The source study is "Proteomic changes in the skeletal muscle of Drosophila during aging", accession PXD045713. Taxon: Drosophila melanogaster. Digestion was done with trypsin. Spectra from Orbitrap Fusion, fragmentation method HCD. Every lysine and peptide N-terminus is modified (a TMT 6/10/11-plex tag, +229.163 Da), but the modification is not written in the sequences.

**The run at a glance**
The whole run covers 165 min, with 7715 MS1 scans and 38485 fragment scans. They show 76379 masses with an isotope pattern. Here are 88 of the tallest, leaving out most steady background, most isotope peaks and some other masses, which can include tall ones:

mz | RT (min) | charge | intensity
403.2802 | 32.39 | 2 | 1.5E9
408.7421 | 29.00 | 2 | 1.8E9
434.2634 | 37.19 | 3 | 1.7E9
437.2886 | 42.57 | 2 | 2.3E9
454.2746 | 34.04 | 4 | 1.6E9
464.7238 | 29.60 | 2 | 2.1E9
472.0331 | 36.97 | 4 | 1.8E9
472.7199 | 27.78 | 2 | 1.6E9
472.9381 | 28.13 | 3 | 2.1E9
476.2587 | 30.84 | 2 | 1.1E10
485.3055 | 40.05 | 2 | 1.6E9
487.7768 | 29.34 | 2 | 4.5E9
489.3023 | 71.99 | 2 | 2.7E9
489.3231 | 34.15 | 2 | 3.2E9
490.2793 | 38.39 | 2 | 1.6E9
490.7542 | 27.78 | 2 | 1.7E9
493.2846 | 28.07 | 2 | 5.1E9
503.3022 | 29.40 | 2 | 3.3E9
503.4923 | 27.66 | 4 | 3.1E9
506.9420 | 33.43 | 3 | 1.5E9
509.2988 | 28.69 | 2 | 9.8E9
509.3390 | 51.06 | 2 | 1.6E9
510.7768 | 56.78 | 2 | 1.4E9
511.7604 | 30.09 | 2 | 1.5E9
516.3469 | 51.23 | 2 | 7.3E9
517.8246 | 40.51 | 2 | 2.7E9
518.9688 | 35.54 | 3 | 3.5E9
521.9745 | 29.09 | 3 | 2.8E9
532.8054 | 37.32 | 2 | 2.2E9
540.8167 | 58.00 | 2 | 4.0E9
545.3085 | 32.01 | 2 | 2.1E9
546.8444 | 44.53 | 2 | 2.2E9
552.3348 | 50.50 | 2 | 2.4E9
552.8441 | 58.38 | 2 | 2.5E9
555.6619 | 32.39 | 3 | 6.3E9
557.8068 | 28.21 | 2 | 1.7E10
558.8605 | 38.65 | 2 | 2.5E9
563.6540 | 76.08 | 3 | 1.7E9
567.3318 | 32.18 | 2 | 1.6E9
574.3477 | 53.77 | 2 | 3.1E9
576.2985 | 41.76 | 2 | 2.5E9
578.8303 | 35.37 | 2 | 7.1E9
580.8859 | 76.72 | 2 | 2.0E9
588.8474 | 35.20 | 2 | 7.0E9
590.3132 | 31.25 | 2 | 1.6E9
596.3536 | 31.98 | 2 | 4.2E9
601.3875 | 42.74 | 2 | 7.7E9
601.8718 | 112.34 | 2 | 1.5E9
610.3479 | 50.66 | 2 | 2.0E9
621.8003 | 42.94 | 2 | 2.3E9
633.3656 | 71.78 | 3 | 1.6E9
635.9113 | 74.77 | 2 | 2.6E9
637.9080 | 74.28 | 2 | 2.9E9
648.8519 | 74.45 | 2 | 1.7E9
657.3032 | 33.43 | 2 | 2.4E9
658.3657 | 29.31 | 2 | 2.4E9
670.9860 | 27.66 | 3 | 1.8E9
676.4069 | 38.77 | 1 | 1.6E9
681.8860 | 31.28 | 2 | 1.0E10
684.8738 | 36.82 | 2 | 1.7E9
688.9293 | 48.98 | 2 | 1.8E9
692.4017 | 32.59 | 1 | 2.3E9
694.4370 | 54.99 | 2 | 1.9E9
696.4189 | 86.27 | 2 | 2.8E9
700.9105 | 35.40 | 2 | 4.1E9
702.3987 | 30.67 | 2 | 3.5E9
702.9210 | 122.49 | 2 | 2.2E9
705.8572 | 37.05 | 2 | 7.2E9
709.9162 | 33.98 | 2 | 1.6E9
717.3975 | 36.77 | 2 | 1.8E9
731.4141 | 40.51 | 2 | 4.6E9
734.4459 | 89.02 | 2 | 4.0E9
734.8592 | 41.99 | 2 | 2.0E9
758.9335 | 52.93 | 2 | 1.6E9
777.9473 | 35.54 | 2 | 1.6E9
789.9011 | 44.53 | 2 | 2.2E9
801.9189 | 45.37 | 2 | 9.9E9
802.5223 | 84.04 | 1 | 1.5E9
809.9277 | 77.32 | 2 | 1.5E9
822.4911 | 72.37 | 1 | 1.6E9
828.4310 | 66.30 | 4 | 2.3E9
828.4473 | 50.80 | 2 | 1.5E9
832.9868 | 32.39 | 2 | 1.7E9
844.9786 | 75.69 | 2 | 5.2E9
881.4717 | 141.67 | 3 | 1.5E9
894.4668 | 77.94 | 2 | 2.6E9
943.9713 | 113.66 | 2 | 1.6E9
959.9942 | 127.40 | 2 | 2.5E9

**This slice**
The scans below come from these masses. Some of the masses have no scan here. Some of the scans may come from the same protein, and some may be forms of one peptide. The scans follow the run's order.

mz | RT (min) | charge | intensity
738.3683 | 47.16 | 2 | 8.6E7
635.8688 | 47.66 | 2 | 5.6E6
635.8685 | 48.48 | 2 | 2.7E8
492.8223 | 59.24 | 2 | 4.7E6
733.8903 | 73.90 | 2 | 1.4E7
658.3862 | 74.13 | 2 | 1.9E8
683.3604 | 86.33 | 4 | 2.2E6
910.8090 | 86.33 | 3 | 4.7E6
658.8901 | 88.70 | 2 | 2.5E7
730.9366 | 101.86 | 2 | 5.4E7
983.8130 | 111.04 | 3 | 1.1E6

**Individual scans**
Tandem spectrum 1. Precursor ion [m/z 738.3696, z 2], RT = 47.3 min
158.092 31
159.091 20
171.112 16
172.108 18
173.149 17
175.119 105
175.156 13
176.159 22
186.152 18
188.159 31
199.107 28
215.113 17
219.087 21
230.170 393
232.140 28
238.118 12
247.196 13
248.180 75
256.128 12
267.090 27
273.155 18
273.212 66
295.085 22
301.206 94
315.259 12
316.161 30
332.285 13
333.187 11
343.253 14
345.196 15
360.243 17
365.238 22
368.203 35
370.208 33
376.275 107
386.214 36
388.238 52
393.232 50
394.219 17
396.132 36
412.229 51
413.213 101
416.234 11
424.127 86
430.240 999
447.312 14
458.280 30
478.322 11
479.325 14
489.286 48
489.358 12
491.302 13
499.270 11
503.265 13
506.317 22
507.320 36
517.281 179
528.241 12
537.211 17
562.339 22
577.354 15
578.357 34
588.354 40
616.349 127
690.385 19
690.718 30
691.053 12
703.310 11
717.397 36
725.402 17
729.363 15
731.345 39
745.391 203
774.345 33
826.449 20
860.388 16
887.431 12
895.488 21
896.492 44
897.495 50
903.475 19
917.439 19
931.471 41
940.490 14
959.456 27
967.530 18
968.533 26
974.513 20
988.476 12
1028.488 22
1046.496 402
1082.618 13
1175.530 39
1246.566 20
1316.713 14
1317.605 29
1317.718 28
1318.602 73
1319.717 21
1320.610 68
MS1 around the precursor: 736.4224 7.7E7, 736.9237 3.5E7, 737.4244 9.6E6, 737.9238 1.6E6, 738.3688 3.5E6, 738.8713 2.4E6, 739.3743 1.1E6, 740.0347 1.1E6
Identified fragments: 175.119 -> y1, 232.140 -> y2, 333.187 -> y3, 430.240 -> y4, 731.345 -> y6, 860.388 -> y7, 959.456 -> y8, 1175.530 -> y10, 301.206 -> b1, 388.238 -> b2, 517.281 -> b3, 616.349 -> b4, 745.391 -> b5, 931.471 -> b6, 1046.496 -> b7, 158.092 -> y1-17, 215.113 -> y2-17, 316.161 -> y3-17, 412.229 -> y4-18, 413.213 -> y4-17, 528.241 -> y5-17, 499.270 -> b3-18, 1028.488 -> b7-18, 273.212 -> a1, 360.243 -> a2, 489.286 -> a3, 588.354 -> a4, 717.397 -> a5, 903.475 -> a6, 729.363 -> precursor-18^2, 171.112 -> int. PT-28, 199.107 -> int. PT, 238.118 -> int. PTG-18, 256.128 -> int. PTG, 159.091 -> W immonium, 230.170 -> tag ion
Likeliest peptide: ASEVEWDPTGR
Probability: 0.99
Alternative assignments: n/a

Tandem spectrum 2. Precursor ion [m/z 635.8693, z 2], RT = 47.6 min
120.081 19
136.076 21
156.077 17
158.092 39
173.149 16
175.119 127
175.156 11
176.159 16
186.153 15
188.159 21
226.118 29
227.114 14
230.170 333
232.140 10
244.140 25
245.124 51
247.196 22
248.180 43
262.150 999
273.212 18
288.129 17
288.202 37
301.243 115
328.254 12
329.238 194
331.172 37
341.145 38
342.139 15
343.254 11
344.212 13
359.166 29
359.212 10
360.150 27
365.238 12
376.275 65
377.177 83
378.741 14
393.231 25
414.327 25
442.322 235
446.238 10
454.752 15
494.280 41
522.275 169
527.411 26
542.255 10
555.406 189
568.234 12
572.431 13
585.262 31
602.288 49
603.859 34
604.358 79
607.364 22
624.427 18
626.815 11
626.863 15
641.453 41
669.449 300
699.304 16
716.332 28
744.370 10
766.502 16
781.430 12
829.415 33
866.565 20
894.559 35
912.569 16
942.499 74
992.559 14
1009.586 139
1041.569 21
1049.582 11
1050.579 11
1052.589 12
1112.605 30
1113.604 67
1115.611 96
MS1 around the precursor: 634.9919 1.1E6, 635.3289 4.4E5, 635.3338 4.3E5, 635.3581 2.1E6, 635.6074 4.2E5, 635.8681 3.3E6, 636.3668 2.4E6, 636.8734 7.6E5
Identified fragments: 175.119 -> y1, 262.150 -> y2, 377.177 -> y3, 602.288 -> y5, 716.332 -> y6, 829.415 -> y7, 942.499 -> y8, 329.238 -> b1, 442.322 -> b2, 555.406 -> b3, 669.449 -> b4, 766.502 -> b5, 894.559 -> b6, 1009.586 -> b7, 158.092 -> y1-17, 244.140 -> y2-18, 245.124 -> y2-17, 359.166 -> y3-18, 360.150 -> y3-17, 585.262 -> y5-17, 699.304 -> y6-17, 992.559 -> b7-17, 301.243 -> a1, 414.327 -> a2, 527.411 -> a3, 641.453 -> a4, 866.565 -> a6, 626.863 -> precursor-18^2, 226.118 -> int. PQ, 341.145 -> int. PQD, 230.170 -> tag ion
Likeliest peptide: VLLNPQDSR
Probability: 0.99
Alternative assignments: n/a

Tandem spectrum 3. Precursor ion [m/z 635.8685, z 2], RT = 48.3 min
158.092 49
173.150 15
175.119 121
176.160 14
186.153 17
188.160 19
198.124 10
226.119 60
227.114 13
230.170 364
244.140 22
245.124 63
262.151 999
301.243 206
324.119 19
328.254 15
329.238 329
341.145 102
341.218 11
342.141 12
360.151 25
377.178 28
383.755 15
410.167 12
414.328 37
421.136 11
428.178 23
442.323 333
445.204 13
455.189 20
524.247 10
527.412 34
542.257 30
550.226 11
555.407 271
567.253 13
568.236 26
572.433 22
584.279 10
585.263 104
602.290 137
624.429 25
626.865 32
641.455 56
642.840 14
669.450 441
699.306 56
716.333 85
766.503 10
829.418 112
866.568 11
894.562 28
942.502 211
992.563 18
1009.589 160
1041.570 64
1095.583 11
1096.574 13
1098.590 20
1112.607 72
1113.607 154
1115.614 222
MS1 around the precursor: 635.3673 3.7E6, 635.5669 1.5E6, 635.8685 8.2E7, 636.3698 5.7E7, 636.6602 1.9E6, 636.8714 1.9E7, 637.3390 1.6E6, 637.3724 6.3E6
The same precursor as scan 2. Recurring here: that scan's b7, y1, y2, y3, y5, y6, y7 and y8.
Identified fragments: 175.119 -> y1, 262.151 -> y2, 377.178 -> y3, 602.290 -> y5, 716.333 -> y6, 829.418 -> y7, 942.502 -> y8, 329.238 -> b1, 442.323 -> b2, 555.407 -> b3, 669.450 -> b4, 766.503 -> b5, 894.562 -> b6, 1009.589 -> b7, 158.092 -> y1-17, 244.140 -> y2-18, 245.124 -> y2-17, 360.151 -> y3-17, 584.279 -> y5-18, 585.263 -> y5-17, 699.306 -> y6-17, 992.563 -> b7-17, 301.243 -> a1, 414.328 -> a2, 527.412 -> a3, 641.455 -> a4, 866.568 -> a6, 626.865 -> precursor-18^2, 198.124 -> int. PQ-28, 226.119 -> int. PQ, 341.145 -> int. PQD, 341.218 -> int. LLN, 428.178 -> int. PQDS, 455.189 -> int. NPQD, 230.170 -> tag ion
Likeliest peptide: VLLNPQDSR
Probability: 0.99
Alternative assignments: n/a

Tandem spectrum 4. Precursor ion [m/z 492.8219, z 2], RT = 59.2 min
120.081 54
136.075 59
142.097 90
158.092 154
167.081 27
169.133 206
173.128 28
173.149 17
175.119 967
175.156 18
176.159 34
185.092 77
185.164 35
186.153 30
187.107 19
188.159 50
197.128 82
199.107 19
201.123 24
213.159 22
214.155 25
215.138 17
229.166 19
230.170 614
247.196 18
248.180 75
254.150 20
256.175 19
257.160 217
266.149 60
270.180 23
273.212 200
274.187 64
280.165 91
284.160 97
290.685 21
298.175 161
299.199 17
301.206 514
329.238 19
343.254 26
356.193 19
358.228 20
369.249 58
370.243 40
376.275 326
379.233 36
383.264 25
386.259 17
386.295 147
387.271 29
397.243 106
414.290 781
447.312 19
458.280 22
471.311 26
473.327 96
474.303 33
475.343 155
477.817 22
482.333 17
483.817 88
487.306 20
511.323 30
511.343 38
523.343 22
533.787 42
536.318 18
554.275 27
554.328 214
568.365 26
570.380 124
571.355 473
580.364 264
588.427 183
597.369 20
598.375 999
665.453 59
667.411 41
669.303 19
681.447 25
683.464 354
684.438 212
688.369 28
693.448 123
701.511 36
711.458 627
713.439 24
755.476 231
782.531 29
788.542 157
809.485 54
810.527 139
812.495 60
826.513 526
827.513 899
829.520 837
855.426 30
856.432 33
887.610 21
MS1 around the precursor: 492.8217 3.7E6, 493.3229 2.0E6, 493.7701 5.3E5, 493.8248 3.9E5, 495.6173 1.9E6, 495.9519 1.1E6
Identified fragments: 175.119 -> y1, 274.187 -> y2, 387.271 -> y3, 474.303 -> y4, 571.355 -> y5, 684.438 -> y6, 301.206 -> b1, 414.290 -> b2, 511.343 -> b3, 598.375 -> b4, 711.458 -> b5, 810.527 -> b6, 158.092 -> y1-17, 256.175 -> y2-18, 257.160 -> y2-17, 370.243 -> y3-17, 554.328 -> y5-17, 667.411 -> y6-17, 580.364 -> b4-18, 693.448 -> b5-18, 273.212 -> a1, 386.295 -> a2, 570.380 -> a4, 683.464 -> a5, 782.531 -> a6, 483.817 -> precursor-18^2, 167.081 -> int. PS-18, 173.128 -> int. SI-28, 185.092 -> int. PS, 185.164 -> int. IV-28, 201.123 -> int. SI, 213.159 -> int. IV, 280.165 -> int. LPS-18, 298.175 -> int. LPS, 397.243 -> int. PSIV, 230.170 -> tag ion
Likeliest peptide: ALPSIVR
Probability: 0.99
Alternative assignments: n/a

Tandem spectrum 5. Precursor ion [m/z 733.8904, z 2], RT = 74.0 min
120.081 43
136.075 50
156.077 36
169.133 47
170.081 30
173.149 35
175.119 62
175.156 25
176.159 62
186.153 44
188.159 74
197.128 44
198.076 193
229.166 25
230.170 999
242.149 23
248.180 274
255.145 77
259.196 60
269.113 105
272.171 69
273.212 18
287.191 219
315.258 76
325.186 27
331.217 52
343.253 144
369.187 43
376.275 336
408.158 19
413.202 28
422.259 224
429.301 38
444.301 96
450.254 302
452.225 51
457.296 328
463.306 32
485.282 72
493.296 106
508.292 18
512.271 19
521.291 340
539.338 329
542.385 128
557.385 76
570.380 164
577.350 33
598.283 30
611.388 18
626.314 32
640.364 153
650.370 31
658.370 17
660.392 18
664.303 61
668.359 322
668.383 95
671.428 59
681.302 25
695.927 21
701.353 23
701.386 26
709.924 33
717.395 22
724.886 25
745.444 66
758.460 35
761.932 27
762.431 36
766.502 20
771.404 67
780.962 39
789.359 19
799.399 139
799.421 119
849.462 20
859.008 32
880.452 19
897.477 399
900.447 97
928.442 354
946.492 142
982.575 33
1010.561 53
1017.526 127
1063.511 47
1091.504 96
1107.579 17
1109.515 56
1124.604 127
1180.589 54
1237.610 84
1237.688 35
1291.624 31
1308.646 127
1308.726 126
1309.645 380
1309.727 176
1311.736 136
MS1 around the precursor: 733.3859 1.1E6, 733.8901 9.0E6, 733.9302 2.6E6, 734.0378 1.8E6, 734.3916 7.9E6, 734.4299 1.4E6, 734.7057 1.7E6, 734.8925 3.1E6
Identified fragments: 376.275 -> y1, 539.338 -> y2, 668.383 -> y3, 799.421 -> y4, 946.492 -> y5, 1017.526 -> y6, 1180.589 -> y7, 287.191 -> b1, 450.254 -> b2, 521.291 -> b3, 668.359 -> b4, 799.399 -> b5, 928.442 -> b6, 1091.504 -> b7, 650.370 -> y3-18, 259.196 -> a1, 422.259 -> a2, 493.296 -> a3, 640.364 -> a4, 771.404 -> a5, 900.447 -> a6, 1063.511 -> a7, 724.886 -> precursor-18^2, 408.158 -> int. FME, 120.081 -> F immonium, 136.075 -> Y immonium, 230.170 -> tag ion
Likeliest peptide: GYAFMEYK
Probability: 0.99
Alternative assignments: n/a

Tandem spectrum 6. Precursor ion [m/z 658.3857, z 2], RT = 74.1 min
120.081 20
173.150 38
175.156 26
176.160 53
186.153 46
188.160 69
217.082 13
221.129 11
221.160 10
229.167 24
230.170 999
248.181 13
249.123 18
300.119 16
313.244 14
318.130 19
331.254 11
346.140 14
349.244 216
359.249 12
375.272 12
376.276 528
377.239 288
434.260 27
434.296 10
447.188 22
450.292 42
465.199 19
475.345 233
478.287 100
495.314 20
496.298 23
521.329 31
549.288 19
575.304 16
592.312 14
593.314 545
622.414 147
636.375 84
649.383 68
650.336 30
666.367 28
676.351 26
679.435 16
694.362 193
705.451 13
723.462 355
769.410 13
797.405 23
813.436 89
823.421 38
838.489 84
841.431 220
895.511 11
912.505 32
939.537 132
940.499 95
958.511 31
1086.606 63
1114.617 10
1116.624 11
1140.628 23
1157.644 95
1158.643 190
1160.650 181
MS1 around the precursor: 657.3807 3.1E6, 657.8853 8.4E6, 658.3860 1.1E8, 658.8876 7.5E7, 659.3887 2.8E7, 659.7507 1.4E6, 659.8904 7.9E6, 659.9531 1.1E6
Identified fragments: 376.276 -> y1, 475.345 -> y2, 622.414 -> y3, 723.462 -> y4, 838.489 -> y5, 939.537 -> y6, 377.239 -> b1, 478.287 -> b2, 593.314 -> b3, 694.362 -> b4, 841.431 -> b5, 940.499 -> b6, 359.249 -> y1-17, 705.451 -> y4-18, 575.304 -> b3-18, 676.351 -> b4-18, 823.421 -> b5-18, 349.244 -> a1, 450.292 -> a2, 666.367 -> a4, 813.436 -> a5, 912.505 -> a6, 649.383 -> precursor-18^2, 217.082 -> int. TD, 221.129 -> int. TF-28, 249.123 -> int. TF, 300.119 -> int. TDT-18, 318.130 -> int. TDT, 465.199 -> int. TDTF, 120.081 -> F immonium, 230.170 -> tag ion
Likeliest peptide: FTDTFVK
Probability: 0.99
Alternative assignments: n/a

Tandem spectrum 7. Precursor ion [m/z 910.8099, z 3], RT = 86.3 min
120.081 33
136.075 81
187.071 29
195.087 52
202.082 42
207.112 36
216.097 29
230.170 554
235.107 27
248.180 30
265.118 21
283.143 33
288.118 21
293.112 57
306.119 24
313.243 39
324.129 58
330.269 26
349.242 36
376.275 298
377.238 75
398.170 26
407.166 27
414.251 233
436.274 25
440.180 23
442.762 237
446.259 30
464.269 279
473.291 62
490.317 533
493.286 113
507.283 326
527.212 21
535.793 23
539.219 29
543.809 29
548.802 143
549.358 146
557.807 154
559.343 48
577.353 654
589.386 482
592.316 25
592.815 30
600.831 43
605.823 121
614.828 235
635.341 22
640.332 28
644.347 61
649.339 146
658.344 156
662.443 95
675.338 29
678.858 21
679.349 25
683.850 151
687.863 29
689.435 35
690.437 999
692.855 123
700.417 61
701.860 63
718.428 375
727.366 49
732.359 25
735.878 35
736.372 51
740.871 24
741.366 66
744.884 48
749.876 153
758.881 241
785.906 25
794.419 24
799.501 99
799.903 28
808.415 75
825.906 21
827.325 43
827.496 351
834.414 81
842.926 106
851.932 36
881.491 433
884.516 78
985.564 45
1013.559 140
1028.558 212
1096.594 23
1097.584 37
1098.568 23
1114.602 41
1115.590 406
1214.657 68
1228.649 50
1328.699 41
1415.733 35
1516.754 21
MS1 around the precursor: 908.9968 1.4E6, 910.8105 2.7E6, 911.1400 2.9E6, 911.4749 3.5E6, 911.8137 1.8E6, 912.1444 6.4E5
Identified fragments: 376.275 -> y1, 490.317 -> y2, 589.386 -> y3, 718.428 -> y4, 881.491 -> y5, 1028.558 -> y6, 1115.590 -> y7, 1214.657 -> y8, 1328.699 -> y9, 1415.733 -> y10, 377.238 -> b1, 464.269 -> b2, 577.353 -> b3, 690.437 -> b4, 827.496 -> b5, 414.251 -> b5^2, 884.516 -> b6, 442.762 -> b6^2, 1013.559 -> b7, 507.283 -> b7^2, 1114.602 -> b8, 557.807 -> b8^2, 1228.649 -> b9, 614.828 -> b9^2, 658.344 -> b10^2, 701.860 -> b11^2, 1516.754 -> b12, 758.881 -> b12^2, 808.415 -> b13^2, 851.932 -> b14^2, 473.291 -> y2-17, 700.417 -> y4-18, 1097.584 -> y7-18, 1098.568 -> y7-17, 446.259 -> b2-18, 559.343 -> b3-18, 1096.594 -> b8-18, 548.802 -> b8-18^2, 605.823 -> b9-18^2, 649.339 -> b10-18^2, 692.855 -> b11-18^2, 749.876 -> b12-18^2, 799.903 -> b13-17^2, 842.926 -> b14-18^2, 349.242 -> a1, 436.274 -> a2, 549.358 -> a3, 662.443 -> a4, 799.501 -> a5, 985.564 -> a7, 187.071 -> int. GE, 195.087 -> int. HG, 202.082 -> int. NS, 207.112 -> int. SF-28, 216.097 -> int. TN, 235.107 -> int. SF, 265.118 -> int. YE-28, 288.118 -> int. GET, 293.112 -> int. YE, 306.119 -> int. HGE-18, 324.129 -> int. HGE, 398.170 -> int. SFY, 440.180 -> int. FYE, 527.212 -> int. SFYE, 120.081 -> F immonium, 136.075 -> Y immonium, 230.170 -> tag ion
Likeliest peptide: FSIIHGETNSSNVSFYEVNK
Probability: 0.99
Alternative assignments: n/a

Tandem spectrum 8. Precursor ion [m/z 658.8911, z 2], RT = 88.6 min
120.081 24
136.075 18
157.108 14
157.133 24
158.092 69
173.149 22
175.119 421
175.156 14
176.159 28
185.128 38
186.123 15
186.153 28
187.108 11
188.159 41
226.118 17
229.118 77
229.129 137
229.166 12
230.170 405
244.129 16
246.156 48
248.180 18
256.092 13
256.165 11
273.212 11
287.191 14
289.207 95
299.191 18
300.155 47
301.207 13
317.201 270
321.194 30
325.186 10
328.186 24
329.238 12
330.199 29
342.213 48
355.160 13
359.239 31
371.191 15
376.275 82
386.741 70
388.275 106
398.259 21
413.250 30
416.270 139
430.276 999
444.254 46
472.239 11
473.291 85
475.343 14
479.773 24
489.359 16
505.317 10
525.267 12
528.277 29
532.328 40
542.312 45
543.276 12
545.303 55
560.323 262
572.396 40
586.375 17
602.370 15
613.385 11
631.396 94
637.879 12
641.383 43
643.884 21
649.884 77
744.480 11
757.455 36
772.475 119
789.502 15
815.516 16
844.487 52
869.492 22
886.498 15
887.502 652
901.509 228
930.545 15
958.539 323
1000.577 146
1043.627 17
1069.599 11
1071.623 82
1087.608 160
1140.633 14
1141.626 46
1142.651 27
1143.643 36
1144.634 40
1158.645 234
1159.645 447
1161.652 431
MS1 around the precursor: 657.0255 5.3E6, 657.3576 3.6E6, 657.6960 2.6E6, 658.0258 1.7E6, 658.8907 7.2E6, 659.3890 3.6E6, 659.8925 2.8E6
Identified fragments: 175.119 -> y1, 246.156 -> y2, 359.239 -> y3, 430.276 -> y4, 545.303 -> y5, 757.455 -> y7, 844.487 -> y8, 901.509 -> y9, 1000.577 -> y10, 317.201 -> b1, 416.270 -> b2, 473.291 -> b3, 560.323 -> b4, 772.475 -> b6, 887.502 -> b7, 958.539 -> b8, 1071.623 -> b9, 1142.651 -> b10, 157.108 -> y1-18, 158.092 -> y1-17, 229.129 -> y2-17, 342.213 -> y3-17, 413.250 -> y4-17, 528.277 -> y5-17, 398.259 -> b2-18, 542.312 -> b4-18, 641.383 -> b5-18, 869.492 -> b7-18, 289.207 -> a1, 388.275 -> a2, 532.328 -> a4, 744.480 -> a6, 930.545 -> a8, 1043.627 -> a9, 649.884 -> precursor-18^2, 157.133 -> int. AL-28, 185.128 -> int. AL, 187.108 -> int. SV, 226.118 -> int. VGS-18, 229.118 -> int. ID, 244.129 -> int. VGS, 256.165 -> int. ALA, 300.155 -> int. IDA, 328.186 -> int. VID, 371.191 -> int. DALA, 230.170 -> tag ion
Likeliest peptide: SVGSVIDALAR
Probability: 0.99
Alternative assignments: n/a

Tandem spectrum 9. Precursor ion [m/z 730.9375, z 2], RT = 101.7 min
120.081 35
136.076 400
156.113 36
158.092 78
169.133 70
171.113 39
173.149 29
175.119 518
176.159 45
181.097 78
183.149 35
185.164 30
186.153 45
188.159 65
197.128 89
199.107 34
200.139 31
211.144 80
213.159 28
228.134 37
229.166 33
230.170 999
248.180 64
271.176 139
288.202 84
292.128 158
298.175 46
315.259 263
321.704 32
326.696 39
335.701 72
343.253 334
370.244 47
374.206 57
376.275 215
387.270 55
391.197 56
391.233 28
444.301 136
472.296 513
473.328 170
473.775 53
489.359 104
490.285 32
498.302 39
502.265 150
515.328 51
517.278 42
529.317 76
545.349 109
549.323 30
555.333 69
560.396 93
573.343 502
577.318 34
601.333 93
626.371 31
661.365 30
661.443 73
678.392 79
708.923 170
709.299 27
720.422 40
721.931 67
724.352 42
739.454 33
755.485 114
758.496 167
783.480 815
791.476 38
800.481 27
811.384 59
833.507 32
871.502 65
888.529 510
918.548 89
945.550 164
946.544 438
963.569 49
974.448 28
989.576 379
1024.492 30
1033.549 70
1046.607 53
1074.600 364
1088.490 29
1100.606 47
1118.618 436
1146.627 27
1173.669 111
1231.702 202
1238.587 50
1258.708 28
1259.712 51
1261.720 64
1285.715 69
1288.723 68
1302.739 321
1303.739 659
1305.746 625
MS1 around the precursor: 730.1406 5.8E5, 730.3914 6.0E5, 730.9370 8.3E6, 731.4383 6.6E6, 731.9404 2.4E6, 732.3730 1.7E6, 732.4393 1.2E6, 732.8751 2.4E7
Identified fragments: 175.119 -> y1, 288.202 -> y2, 387.270 -> y3, 515.328 -> y4, 678.392 -> y5, 791.476 -> y6, 888.529 -> y7, 989.576 -> y8, 1118.618 -> y9, 343.253 -> b1, 472.296 -> b2, 573.343 -> b3, 783.480 -> b5, 946.544 -> b6, 1074.600 -> b7, 1173.669 -> b8, 158.092 -> y1-17, 271.176 -> y2-17, 370.244 -> y3-17, 498.302 -> y4-17, 661.365 -> y5-17, 871.502 -> y7-17, 1100.606 -> y9-18, 555.333 -> b3-18, 315.259 -> a1, 444.301 -> a2, 545.349 -> a3, 755.485 -> a5, 918.548 -> a6, 1046.607 -> a7, 721.931 -> precursor-18^2, 171.113 -> int. TP-28, 181.097 -> int. TP-18, 183.149 -> int. PL-28, 185.164 -> int. VL-28, 199.107 -> int. TP, 200.139 -> int. QV-28, 211.144 -> int. PL, 213.159 -> int. VL, 228.134 -> int. QV, 292.128 -> int. YQ, 374.206 -> int. PLY, 391.197 -> int. YQV, 502.265 -> int. PLYQ, 601.333 -> int. PLYQV, 136.076 -> Y immonium, 230.170 -> tag ion
Likeliest peptide: LETPLYQVLR
Probability: 0.99
Alternative assignments: n/a

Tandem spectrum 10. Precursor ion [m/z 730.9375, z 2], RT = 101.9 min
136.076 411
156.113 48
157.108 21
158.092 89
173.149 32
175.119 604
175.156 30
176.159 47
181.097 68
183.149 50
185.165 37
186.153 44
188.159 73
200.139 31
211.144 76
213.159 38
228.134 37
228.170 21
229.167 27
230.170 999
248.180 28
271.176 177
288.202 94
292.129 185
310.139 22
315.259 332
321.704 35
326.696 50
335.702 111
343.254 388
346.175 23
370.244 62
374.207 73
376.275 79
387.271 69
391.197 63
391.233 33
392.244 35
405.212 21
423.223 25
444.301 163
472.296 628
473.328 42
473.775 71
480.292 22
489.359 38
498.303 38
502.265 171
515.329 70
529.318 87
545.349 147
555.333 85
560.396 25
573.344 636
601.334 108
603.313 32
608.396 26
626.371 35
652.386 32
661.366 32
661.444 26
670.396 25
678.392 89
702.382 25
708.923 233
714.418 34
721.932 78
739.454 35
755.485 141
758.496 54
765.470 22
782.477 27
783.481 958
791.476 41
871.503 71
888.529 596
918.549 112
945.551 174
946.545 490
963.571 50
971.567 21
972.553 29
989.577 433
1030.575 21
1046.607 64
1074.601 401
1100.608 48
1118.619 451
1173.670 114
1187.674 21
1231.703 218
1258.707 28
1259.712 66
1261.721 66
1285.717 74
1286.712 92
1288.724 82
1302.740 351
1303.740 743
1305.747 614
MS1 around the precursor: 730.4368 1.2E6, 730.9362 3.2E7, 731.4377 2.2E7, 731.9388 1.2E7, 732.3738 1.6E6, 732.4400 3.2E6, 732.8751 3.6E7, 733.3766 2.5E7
Same precursor as scan 9 and at about the same time. Recurring here: that scan's y2, y3, y4, y5, y6, y7, y8 and y9.
Identified fragments: 175.119 -> y1, 288.202 -> y2, 387.271 -> y3, 515.329 -> y4, 678.392 -> y5, 791.476 -> y6, 888.529 -> y7, 989.577 -> y8, 1118.619 -> y9, 343.254 -> b1, 472.296 -> b2, 573.344 -> b3, 670.396 -> b4, 783.481 -> b5, 946.545 -> b6, 1074.601 -> b7, 1173.670 -> b8, 157.108 -> y1-18, 158.092 -> y1-17, 271.176 -> y2-17, 370.244 -> y3-17, 498.303 -> y4-17, 661.366 -> y5-17, 871.503 -> y7-17, 971.567 -> y8-18, 972.553 -> y8-17, 1100.608 -> y9-18, 555.333 -> b3-18, 652.386 -> b4-18, 765.470 -> b5-18, 315.259 -> a1, 444.301 -> a2, 545.349 -> a3, 755.485 -> a5, 918.549 -> a6, 1046.607 -> a7, 721.932 -> precursor-18^2, 183.149 -> int. PL-28, 185.165 -> int. VL-28, 200.139 -> int. QV-28, 211.144 -> int. PL, 213.159 -> int. VL, 228.134 -> int. QV, 292.129 -> int. YQ, 374.207 -> int. PLY, 391.197 -> int. YQV, 405.212 -> int. LYQ, 502.265 -> int. PLYQ, 601.334 -> int. PLYQV, 714.418 -> int. PLYQVL, 136.076 -> Y immonium, 230.170 -> tag ion
Likeliest peptide: LETPLYQVLR
Probability: 0.99
Alternative assignments: n/a

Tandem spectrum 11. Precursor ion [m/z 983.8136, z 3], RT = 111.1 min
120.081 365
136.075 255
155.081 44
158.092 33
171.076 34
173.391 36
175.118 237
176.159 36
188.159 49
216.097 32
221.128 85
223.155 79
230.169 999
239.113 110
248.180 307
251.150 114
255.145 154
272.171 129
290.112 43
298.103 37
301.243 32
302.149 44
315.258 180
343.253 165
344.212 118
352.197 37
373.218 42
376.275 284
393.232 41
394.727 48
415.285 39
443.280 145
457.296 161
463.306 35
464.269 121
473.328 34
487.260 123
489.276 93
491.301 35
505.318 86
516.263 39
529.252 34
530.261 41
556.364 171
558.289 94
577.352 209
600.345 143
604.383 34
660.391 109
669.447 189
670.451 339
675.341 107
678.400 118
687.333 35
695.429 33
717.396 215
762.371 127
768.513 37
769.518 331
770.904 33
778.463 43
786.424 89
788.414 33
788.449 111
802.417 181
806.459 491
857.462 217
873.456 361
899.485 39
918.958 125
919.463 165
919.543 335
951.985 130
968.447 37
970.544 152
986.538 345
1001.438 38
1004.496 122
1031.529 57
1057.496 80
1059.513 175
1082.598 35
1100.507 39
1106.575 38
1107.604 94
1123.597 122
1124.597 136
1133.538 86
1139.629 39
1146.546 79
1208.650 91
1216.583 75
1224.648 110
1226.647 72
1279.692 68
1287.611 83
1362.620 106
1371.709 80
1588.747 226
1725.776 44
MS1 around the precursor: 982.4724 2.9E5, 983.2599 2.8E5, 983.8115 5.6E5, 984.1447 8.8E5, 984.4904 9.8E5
Identified fragments: 175.118 -> y1, 489.276 -> y4, 675.341 -> y6, 762.371 -> y7, 1004.496 -> y9, 1133.538 -> y10, 393.232 -> b1, 464.269 -> b2, 577.352 -> b3, 678.400 -> b4, 806.459 -> b5, 919.543 -> b6, 1082.598 -> b7, 1139.629 -> b8, 1226.647 -> b9, 158.092 -> y1-17, 1216.583 -> y11-64, 1287.611 -> y12-64, 1588.747 -> y15-64, 660.391 -> b4-18, 788.449 -> b5-18, 1208.650 -> b9-18, 1279.692 -> b10-18, 778.463 -> a5, 216.097 -> int. GSA, 302.149 -> int. PGF, 120.081 -> F immonium, 136.075 -> Y immonium, 230.169 -> tag ion
Likeliest peptide: YALTQLYGSAPGFAM[+15.9949]EELSGESLNR
Probability: 0.90
Alternative assignments: n/a

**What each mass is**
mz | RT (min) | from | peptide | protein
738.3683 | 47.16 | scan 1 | ASEVEWDPTGR | eIF3b
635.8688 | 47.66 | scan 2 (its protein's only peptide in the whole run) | VLLNPQDSR | Uros1 (rests on one peptide)
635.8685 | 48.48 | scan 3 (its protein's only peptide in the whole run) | VLLNPQDSR | Uros1 (rests on one peptide)
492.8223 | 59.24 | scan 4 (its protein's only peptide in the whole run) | ALPSIVR | c12.1 (rests on one peptide)
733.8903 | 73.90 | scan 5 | GYAFMEYK | eIF3b
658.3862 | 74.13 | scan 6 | FTDTFVK | eIF3b
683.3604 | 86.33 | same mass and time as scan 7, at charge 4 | FSIIHGETNSSNVSFYEVNK | eIF3b
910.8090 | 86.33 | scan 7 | FSIIHGETNSSNVSFYEVNK | eIF3b
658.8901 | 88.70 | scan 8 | SVGSVIDALAR | Uncharacterized protein, isoform B (Q9VVM1)
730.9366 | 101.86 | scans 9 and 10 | LETPLYQVLR | SmydA-2
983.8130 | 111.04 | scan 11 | YALTQLYGSAPGFAM[+15.9949]EELSGESLNR | SmydA-2

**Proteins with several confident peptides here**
- Scans 1, 5, 6 and 7: 4 peptides of Eukaryotic translation initiation factor 3 subunit B (eIF3b, Q0E940). These scans cover residues 104-111, 211-217, 459-478 and 535-545 of its 690 residues.
- Scans 9, 10 and 11: 2 peptides of SET and MYND domain containing, arthropod-specific, member 2 (SmydA-2, Q9VVV8). These scans cover residues 192-201 and 412-436 of its 530 residues.